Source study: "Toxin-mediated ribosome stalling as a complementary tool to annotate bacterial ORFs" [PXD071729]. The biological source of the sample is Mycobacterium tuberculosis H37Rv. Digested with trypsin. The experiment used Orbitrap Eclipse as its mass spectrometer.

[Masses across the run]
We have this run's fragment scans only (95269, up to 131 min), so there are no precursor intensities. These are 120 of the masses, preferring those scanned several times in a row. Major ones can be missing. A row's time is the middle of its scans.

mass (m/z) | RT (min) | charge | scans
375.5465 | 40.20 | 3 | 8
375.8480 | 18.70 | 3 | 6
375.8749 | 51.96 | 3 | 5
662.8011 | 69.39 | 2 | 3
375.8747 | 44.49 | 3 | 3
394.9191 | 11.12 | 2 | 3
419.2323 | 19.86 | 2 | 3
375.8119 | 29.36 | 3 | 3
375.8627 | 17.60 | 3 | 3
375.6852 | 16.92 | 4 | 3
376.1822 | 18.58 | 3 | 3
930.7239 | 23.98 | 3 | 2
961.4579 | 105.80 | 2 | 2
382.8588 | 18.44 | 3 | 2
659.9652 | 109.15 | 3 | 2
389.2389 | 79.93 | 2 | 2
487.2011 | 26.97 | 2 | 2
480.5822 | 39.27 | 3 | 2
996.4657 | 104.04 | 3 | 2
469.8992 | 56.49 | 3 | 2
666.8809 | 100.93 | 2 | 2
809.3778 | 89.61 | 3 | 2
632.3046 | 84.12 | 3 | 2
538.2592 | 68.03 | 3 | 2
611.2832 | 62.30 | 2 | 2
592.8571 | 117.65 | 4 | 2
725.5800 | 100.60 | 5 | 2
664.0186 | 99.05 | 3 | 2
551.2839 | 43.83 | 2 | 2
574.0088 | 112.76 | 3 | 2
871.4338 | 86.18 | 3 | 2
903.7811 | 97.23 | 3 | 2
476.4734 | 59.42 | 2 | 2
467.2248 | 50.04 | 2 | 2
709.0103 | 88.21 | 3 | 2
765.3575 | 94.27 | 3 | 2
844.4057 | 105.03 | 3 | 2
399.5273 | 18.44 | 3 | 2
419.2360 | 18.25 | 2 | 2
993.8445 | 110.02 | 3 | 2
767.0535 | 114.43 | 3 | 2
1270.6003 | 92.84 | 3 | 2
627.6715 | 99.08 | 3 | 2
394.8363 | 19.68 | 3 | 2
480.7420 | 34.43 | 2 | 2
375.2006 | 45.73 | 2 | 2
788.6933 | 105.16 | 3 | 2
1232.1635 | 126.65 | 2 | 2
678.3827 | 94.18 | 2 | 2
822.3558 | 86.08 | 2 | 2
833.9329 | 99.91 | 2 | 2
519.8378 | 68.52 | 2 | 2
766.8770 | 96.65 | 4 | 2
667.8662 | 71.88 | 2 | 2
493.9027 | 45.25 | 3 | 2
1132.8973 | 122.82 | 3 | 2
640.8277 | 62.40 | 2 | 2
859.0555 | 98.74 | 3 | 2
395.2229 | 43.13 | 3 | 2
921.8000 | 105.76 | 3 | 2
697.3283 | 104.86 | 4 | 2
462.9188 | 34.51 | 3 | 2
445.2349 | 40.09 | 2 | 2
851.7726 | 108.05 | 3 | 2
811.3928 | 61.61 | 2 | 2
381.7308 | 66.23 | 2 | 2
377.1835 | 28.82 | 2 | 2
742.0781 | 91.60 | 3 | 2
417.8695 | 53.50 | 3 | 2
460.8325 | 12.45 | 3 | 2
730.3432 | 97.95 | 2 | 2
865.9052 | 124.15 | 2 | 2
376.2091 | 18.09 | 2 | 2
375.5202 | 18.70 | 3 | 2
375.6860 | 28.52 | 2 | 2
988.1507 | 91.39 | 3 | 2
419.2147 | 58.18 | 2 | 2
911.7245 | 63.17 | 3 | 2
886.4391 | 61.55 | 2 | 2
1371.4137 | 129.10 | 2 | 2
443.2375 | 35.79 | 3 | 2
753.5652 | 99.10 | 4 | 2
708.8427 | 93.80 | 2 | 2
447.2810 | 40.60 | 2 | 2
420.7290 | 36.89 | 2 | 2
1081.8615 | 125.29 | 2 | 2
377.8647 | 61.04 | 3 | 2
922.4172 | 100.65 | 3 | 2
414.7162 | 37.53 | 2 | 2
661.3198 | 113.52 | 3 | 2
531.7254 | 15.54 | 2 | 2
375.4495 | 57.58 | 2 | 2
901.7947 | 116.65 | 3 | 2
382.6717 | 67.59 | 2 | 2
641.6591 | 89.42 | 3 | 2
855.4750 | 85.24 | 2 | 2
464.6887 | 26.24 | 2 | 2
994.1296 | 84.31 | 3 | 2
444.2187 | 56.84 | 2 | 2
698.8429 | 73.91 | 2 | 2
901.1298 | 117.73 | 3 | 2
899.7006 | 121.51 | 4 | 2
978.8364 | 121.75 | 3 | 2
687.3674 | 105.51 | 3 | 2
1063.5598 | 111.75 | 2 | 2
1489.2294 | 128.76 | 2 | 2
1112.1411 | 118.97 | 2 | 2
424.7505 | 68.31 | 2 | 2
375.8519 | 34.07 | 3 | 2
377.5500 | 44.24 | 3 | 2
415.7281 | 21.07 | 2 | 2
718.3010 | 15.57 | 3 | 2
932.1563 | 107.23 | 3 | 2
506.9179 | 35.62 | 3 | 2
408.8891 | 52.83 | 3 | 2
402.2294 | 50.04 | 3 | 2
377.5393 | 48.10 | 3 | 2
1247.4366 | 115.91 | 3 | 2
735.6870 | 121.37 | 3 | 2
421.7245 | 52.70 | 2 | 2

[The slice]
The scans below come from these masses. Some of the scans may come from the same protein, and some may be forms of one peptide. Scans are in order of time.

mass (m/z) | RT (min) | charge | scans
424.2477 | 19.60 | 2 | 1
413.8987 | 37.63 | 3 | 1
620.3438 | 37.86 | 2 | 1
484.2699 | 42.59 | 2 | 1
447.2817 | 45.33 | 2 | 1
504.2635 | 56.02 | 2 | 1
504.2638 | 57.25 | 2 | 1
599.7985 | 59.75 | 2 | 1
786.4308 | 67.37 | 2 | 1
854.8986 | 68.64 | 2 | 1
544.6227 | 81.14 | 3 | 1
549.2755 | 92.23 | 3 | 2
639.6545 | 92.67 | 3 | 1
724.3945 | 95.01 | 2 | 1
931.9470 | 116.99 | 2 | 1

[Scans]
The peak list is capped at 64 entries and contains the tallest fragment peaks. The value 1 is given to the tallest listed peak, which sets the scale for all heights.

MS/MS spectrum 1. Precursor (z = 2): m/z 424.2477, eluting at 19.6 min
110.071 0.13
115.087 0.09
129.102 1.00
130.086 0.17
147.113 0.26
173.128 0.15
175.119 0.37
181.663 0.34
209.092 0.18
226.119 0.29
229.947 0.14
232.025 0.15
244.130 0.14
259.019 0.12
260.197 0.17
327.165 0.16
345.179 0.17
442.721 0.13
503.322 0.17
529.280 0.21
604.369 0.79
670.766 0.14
What each peak is:
y1-H2O 129.10
y6 604.37
b2-H2O 226.12
y1 147.11
y1-NH3 130.09
y5 503.32
b3 345.18
y2 260.20
b3-H2O 327.17
b2 244.13
Peptide candidates:
#1 DKTATALK [98%]

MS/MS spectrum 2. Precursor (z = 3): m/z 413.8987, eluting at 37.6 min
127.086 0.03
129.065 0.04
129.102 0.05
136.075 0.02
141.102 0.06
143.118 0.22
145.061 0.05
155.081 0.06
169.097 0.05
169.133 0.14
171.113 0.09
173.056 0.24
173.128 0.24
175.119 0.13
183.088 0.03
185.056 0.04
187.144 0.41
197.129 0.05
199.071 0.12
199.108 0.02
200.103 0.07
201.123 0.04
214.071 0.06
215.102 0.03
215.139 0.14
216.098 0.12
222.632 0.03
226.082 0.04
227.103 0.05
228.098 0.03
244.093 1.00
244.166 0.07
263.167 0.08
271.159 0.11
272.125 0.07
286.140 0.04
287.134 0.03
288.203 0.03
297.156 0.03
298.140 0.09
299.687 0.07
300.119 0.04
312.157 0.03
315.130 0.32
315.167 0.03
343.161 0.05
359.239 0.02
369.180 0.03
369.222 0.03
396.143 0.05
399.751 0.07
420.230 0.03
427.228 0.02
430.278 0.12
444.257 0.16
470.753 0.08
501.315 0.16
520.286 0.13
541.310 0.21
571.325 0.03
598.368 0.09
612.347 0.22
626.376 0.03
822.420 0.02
What each peak is:
a2 173.13
y9++ 520.29
y1 175.12
y4++ 263.17
y8++ 470.75
b2 201.12
y3 369.22
y7++ 420.23
y7-NH3 822.42
b8-H2O++ 427.23
Peptide candidates:
#1 SLVTAQDRPPR [90%]
Another precursor seems to contribute: DDPAAAIR/2 at m/z 414.71, with y2 288.20, y3 359.24, y4 430.28, y5 501.32, y6 598.37

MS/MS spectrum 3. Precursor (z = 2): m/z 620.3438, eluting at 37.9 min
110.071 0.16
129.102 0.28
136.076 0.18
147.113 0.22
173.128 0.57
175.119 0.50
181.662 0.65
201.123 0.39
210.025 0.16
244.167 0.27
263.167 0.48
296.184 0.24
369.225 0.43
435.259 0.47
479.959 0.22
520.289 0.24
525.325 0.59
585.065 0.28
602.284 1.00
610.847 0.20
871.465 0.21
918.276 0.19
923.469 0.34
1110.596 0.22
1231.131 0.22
Same neutral mass as scan 2, in a different charge state and at about the same time. Recurring here: that scan's b2, y1, y3 and y9++.
What each peak is:
y4 525.33
a2 173.13
y1 175.12
y3 369.23
b2 201.12
y8-NH3 923.47
y9++ 520.29
b8 871.47
Peptide candidates:
#1 SLVTAQDRPPR [90%]

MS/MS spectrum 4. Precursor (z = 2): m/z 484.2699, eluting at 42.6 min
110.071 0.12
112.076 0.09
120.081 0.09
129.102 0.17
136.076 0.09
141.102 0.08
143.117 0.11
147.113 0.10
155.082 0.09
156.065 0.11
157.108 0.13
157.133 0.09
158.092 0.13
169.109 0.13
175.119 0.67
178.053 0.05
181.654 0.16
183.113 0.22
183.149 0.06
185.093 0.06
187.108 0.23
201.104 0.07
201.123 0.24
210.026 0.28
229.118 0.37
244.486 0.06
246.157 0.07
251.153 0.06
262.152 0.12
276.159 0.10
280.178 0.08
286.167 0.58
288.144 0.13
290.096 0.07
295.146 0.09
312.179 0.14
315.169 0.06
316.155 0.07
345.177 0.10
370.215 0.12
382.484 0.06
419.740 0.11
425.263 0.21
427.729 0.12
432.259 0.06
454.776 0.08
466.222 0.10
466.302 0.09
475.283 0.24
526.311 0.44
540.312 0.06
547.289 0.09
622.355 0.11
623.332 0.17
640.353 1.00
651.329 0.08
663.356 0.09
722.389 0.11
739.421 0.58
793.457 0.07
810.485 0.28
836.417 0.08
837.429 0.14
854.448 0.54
What each peak is:
y5 640.35
y1 175.12
y6 739.42
y7 854.45
y4 526.31
b2 229.12
a2 201.12
y3 425.26
y5-NH3 623.33
y2 312.18
y7-NH3 837.43
y1-NH3 158.09
y1-H2O 157.11
y6++ 370.22
immonium H 110.07
y7++ 427.73
y6-NH3 722.39
int. VNT 315.17
int. LH 251.15
Peptide candidates:
#1 LDVNTLHR [99%]

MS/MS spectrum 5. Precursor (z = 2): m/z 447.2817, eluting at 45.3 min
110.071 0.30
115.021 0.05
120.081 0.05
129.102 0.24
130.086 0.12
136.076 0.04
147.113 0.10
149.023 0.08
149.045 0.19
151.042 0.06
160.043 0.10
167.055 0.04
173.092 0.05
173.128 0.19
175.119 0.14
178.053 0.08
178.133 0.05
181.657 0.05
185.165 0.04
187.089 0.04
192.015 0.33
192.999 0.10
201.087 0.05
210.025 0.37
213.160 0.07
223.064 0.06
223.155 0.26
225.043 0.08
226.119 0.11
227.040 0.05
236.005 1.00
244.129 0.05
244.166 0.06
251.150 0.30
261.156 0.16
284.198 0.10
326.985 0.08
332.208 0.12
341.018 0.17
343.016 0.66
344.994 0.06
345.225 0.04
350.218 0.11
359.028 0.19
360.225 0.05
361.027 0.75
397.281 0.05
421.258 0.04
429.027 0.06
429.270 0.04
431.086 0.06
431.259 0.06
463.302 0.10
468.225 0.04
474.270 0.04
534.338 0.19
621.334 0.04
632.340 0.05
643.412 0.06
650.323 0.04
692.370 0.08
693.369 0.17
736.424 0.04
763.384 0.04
What each peak is:
b2 251.15
immonium H 110.07
a2 223.16
y1-H2O 129.10
b5 534.34
y2 261.16
b3-H2O 332.21
y1-NH3 130.09
b3 350.22
y1 147.11
int. VLA 284.20
b4 463.30
y6 643.41
y4 431.26
y2-NH3 244.13
int. LVLA 397.28
y3 360.23
Peptide candidates:
#1 HLVLAVNK [99%]
Another precursor seems to contribute: AEAFEAVR/2 at m/z 446.73, with y1 175.12, b2 201.09, y3 345.23, y4 474.27, y5 621.33, y6 692.37

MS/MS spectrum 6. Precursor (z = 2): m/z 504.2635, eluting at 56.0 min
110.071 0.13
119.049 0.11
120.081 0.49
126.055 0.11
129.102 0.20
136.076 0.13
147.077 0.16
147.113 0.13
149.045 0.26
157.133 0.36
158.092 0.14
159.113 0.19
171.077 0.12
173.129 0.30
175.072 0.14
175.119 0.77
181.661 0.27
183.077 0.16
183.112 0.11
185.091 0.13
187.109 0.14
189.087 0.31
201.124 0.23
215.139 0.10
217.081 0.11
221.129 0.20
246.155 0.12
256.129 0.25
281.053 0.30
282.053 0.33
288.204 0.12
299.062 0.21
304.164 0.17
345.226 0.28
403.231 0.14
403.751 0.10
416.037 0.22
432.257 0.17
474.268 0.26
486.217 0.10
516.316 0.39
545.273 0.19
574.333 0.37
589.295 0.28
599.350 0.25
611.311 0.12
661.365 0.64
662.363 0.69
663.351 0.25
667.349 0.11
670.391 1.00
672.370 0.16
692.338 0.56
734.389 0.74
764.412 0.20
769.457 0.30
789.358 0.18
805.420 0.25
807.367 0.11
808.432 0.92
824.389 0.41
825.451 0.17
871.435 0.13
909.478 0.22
What each peak is:
y6-CH4SO 670.39
y1 175.12
y6 734.39
y4 516.32
y7-CH4SO 769.46
b3-H2O 256.13
y5 663.35
y5-CH4SO 599.35
y2 304.16
a2 147.08
y3 403.23
y1-NH3 158.09
b2 175.07
Peptide candidates:
#1 SSVAM(ox)LVER [98%]

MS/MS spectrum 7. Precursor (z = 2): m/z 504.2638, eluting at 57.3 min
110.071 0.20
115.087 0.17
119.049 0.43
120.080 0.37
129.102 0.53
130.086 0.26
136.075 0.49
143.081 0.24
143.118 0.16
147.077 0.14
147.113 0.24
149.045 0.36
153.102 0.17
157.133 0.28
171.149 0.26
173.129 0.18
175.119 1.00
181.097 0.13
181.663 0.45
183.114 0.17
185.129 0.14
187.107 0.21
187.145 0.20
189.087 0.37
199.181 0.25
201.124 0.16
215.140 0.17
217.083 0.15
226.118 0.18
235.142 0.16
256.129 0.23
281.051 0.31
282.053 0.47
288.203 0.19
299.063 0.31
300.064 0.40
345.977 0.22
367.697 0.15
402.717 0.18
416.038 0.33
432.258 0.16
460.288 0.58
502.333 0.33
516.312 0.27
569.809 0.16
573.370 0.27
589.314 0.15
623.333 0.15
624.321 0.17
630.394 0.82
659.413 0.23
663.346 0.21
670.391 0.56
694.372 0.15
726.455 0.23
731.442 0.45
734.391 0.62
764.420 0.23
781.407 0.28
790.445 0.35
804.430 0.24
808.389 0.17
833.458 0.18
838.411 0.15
What each peak is:
y1 175.12
y6 734.39
y6-CH4SO 670.39
y4 516.31
b3-H2O 256.13
y5 663.35
y7 833.46
y6++ 367.70
a2 147.08
Peptide candidates:
#1 SSVAM(ox)ELVR [50%]
#2 SSVAM(ox)LVER [35%]
The evidence is split between these peptides.
Another precursor seems to contribute: AAAKPVGADTGLTAIR/3 at m/z 504.62, with b2 143.08, y2 288.20, y4 460.29, y5 573.37, y6 630.39, y7 731.44

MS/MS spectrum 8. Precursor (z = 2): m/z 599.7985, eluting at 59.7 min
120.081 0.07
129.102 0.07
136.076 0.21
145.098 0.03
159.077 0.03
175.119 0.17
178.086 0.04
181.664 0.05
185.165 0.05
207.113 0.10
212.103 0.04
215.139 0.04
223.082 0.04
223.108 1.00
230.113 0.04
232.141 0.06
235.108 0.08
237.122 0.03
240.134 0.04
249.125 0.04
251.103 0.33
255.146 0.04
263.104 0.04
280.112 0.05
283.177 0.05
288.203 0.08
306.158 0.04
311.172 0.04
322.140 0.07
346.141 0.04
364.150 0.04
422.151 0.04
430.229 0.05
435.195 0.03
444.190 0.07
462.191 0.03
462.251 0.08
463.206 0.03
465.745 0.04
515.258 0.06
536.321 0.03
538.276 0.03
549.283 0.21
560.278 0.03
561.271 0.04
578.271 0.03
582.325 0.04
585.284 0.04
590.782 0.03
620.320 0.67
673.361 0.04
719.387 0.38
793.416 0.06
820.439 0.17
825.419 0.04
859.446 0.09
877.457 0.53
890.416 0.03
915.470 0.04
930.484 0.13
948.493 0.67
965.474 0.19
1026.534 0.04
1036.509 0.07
What each peak is:
a2 223.11
y10 948.49
y6 620.32
y9 877.46
y7 719.39
b2 251.10
y5 549.28
immonium Y 136.08
y8 820.44
y1 175.12
y10-H2O 930.48
int. YA-CO 207.11
y9-H2O 859.45
int. YA 235.11
y4 462.25
b3 322.14
y9-H2O++ 430.23
y2 306.16
b6-H2O 561.27
int. AGT-H2O 212.10
int. AGT 230.11
y10-H2O++ 465.75
int. GT 159.08
Peptide candidates:
#1 SYAGTVASGVMR [99%]

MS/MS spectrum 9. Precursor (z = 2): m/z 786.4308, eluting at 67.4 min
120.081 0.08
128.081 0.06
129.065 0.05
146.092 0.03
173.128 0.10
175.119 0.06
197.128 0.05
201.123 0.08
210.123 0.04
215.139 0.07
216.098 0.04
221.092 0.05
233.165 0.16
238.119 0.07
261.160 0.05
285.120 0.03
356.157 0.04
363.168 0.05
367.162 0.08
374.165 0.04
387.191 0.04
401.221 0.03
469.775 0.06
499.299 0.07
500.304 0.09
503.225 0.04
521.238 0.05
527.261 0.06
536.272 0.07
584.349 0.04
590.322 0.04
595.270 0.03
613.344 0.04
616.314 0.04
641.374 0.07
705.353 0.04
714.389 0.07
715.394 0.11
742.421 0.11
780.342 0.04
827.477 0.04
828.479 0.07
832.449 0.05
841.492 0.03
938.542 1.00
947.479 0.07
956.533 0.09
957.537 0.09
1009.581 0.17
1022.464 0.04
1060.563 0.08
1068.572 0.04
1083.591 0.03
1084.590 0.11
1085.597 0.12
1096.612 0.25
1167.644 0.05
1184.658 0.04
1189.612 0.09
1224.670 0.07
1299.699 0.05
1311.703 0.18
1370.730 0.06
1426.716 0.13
What each peak is:
y10 938.54
y12 1096.61
y15 1311.70
y11 1009.58
a2 233.17
y8 742.42
immonium F 120.08
y7 641.37
y14 1224.67
y10++ 469.78
y1 175.12
y13 1167.64
int. PV 197.13
int. GA 129.07
b2 261.16
y6 584.35
int. SGA 216.10
b7-H2O 616.31
y9 841.49
Peptide candidates:
#1 FISGASAPVTGPAAAVR [99%]
Another precursor seems to contribute: TVADVQQITNPNLR/2 at m/z 784.92, with b2 201.12, y4 499.30, y5 613.34, y6 714.39, y7 827.48, y9 1083.59

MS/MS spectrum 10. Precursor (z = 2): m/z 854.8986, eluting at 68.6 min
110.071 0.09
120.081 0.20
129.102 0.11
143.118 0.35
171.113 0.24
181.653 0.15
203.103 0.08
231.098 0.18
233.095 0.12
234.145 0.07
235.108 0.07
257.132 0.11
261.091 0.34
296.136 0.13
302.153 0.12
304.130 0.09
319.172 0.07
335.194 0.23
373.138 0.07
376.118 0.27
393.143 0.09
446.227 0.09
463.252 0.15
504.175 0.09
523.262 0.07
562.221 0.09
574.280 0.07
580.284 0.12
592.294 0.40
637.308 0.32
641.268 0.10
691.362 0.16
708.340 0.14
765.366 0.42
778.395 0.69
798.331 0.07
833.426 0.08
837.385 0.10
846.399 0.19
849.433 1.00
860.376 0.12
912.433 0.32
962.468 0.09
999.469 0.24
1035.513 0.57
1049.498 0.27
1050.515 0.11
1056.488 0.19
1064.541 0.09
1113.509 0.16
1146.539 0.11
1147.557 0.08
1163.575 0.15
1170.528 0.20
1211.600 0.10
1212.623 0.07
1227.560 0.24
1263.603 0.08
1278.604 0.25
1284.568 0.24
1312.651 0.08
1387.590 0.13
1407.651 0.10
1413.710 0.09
What each peak is:
y8 849.43
y7 778.40
y9 1035.51
y5 592.29
a2 143.12
int. ME 261.09
int. MED 376.12
y11 1278.60
b2 171.11
y3 335.19
y6 691.36
y10 1163.58
y4 463.25
b3 302.15
int. ME-CO 233.10
y10-NH3 1146.54
y1-H2O 129.10
y12 1407.65
int. MEDQ 504.18
y4-NH3 446.23
int. EDQ 373.14
y2 234.15
y5-H2O 574.28
Peptide candidates:
#1 AVMEDQWASVEQTSK [99%]

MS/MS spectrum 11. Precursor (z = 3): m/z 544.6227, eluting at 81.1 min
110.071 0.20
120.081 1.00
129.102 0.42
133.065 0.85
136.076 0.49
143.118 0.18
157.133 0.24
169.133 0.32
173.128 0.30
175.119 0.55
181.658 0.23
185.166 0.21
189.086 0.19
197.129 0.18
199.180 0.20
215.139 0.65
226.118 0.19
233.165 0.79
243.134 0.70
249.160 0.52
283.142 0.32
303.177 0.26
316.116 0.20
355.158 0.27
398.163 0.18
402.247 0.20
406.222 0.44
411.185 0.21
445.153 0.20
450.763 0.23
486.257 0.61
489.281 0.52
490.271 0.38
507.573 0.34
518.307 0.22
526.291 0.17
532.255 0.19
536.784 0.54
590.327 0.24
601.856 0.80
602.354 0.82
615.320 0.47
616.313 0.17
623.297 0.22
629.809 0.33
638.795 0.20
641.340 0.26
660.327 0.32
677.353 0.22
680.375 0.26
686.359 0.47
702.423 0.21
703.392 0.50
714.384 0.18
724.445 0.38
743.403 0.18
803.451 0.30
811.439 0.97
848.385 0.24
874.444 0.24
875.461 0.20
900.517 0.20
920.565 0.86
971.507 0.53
What each peak is:
immonium F 120.08
a2 233.17
y8++ 486.26
y1 175.12
y9++ 536.78
y8 971.51
immonium Y 136.08
y12++ 686.36
y11++ 629.81
y5 680.38
y7 874.44
y12-H2O++ 677.35
immonium H 110.07
Peptide candidates:
#1 FIIADTPGHIQYTR [99%]

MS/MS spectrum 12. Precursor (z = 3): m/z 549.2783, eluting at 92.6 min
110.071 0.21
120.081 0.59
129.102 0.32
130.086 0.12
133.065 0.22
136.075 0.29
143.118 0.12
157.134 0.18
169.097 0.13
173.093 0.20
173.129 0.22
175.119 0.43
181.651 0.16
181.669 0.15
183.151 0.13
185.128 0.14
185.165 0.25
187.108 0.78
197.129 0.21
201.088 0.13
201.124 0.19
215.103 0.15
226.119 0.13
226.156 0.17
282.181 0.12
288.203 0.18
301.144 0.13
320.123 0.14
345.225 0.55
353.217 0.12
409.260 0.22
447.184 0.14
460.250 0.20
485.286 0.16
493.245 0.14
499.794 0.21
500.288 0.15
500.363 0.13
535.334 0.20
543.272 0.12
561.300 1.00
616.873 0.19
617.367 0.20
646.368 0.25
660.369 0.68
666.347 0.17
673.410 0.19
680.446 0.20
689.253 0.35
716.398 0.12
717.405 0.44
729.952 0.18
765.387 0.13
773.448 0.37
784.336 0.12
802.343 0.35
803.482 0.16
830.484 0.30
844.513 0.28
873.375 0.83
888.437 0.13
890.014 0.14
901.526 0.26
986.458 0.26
What each peak is:
y5 561.30
b8 873.38
y6 660.37
y3 345.23
y1 175.12
y7 773.45
b6 689.25
b7 802.34
immonium Y 136.08
b9 986.46
immonium H 110.07
y4 460.25
y2 288.20
b7-H2O 784.34
b10++ 543.27
Peptide candidates:
#1 GHDYTDLALVTDGLR [99%]

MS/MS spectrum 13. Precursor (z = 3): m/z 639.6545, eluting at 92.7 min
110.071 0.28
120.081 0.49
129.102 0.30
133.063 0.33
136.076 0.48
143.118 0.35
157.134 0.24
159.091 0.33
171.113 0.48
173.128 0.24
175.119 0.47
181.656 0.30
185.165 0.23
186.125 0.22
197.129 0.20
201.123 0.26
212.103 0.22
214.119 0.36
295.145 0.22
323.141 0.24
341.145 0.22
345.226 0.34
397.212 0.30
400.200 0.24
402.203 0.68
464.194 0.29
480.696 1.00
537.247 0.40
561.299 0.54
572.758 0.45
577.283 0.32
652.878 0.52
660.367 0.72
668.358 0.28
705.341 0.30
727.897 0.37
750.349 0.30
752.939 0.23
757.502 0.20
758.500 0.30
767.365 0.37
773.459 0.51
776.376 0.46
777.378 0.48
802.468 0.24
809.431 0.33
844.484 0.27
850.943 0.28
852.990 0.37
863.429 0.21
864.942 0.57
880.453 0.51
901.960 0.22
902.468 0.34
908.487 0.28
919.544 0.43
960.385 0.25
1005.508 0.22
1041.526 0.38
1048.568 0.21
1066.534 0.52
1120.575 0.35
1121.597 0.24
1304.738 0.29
Against scan 12, this peptide measures about 271.13 Da heavier. Shared peaks include scan 12's y1, y3, y5, y6 and y7. Shifted by that mass: that scan's b6 to 960.39 (b8 here).
What each peak is:
b8++ 480.70
y6 660.37
y5 561.30
y7 773.46
immonium Y 136.08
y1 175.12
b10++ 572.76
y3 345.23
immonium H 110.07
y8 844.48
b8 960.39
Peptide candidates:
#1 DRGHDYTDLALVTDGLR [90%]

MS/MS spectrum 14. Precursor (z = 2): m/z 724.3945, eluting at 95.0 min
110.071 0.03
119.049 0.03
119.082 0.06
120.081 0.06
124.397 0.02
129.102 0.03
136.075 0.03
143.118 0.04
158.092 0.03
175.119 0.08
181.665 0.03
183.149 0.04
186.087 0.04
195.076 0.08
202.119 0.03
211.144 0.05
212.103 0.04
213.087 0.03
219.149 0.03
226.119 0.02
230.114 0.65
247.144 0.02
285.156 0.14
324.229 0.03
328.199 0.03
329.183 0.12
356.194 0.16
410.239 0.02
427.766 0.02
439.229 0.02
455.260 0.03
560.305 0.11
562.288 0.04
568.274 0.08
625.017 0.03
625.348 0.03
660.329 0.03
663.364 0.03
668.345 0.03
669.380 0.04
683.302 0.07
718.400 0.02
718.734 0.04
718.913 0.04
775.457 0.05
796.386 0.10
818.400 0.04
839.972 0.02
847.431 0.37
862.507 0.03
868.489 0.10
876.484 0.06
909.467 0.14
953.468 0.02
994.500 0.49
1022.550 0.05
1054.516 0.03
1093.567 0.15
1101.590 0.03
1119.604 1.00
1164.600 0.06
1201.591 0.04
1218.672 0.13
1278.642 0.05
What each peak is:
y9 1119.60
b2 230.11
y7 909.47
y10 1218.67
b3 329.18
y9++ 560.31
y6 796.39
y1 175.12
y4 568.27
y5 683.30
y8 1022.55
int. PL 211.14
int. PL-CO 183.15
b2-H2O 212.10
b8-H2O 862.51
int. PLL 324.23
y9-H2O 1101.59
y1-NH3 158.09
a2 202.12
b2-NH3 213.09
immonium Y 136.08
y3 439.23
Peptide candidates:
#1 TQVPLLLDEYTR [99%]
Another precursor seems to contribute: AVNAVFPEEAVFR/2 at m/z 724.88, with b3 285.16, b4 356.19, b5 455.26, y7 847.43, y8 994.50, y9 1093.57, y10 1164.60, y11 1278.64

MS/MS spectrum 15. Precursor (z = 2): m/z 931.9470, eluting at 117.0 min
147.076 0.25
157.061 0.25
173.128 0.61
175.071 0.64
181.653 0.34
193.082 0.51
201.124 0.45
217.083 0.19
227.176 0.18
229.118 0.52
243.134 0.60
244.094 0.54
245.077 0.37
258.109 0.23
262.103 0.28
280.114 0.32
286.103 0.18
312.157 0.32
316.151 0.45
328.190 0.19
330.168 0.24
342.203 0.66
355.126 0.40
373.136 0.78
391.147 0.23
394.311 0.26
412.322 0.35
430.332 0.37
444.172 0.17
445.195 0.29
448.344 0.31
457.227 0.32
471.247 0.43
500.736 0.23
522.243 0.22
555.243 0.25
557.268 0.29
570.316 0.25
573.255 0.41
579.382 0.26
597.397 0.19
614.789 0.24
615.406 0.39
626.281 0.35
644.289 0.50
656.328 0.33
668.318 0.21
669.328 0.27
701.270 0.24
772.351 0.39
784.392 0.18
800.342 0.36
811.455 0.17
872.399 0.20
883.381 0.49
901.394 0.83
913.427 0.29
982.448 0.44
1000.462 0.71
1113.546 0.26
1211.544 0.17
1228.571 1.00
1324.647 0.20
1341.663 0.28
What each peak is:
b11 1228.57
b8 901.39
int. DEQ 373.14
b9 1000.46
int. EVI 342.20
y2-H2O 175.07
a2 173.13
int. LE 243.13
int. ID 229.12
y2 193.08
b6 644.29
b8-H2O 883.38
b3 316.15
b2 201.12
b9-H2O 982.45
int. DLLE 471.25
b5 573.26
int. DEQ-H2O 355.13
b7 772.35
int. DE 245.08
b6-H2O 626.28
y3 280.11
int. EVID 457.23
int. LES-H2O 312.16
b4 445.20
b12 1341.66
y3-H2O 262.10
b10 1113.55
b5-H2O 555.24
int. LES 330.17
int. EQ 258.11
y4-H2O 391.15
y5 522.24
b12-NH3 1324.65
int. VID 328.19
int. ES 217.08
int. LL 227.18
b11-NH3 1211.54
int. DEQA 444.17
Peptide candidates:
#1 SIDEQAQEVIDLLESSS [99%]

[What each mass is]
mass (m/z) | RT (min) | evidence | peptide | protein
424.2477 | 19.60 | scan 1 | DKTATALK | cysNC
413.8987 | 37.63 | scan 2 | SLVTAQDRPPR | cysNC
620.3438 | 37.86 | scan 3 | SLVTAQDRPPR | cysNC
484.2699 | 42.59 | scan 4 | LDVNTLHR | cysNC
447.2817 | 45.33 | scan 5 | HLVLAVNK | cysNC
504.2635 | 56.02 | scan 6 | SSVAM(ox)LVER | cysNC
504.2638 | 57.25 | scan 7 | SSVAM(ox)ELVR (uncertain) | eccA3, if the peptide is right
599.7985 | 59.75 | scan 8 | SYAGTVASGVMR | cysNC
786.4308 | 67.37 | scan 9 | FISGASAPVTGPAAAVR | Rv0007
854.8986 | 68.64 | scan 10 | AVMEDQWASVEQTSK | cysNC
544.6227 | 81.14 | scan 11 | FIIADTPGHIQYTR | cysNC
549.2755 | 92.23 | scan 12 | GHDYTDLALVTDGLR | cysNC
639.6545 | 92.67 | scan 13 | DRGHDYTDLALVTDGLR | cysNC
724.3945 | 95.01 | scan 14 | TQVPLLLDEYTR | cysNC
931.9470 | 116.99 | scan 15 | SIDEQAQEVIDLLESSS | cysNC

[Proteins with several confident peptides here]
- Scans 1, 2, 3, 4, 5, 6, 8, 10, 11, 12, 13, 14 and 15: 12 peptides of Bifunctional enzyme CysN/CysC (cysNC, P9WNM5). These scans cover residues 30-61, 84-97, 137-144, 240-251, 354-369, 380-391, 432-442, 457-465 and 598-614 of its 614 residues.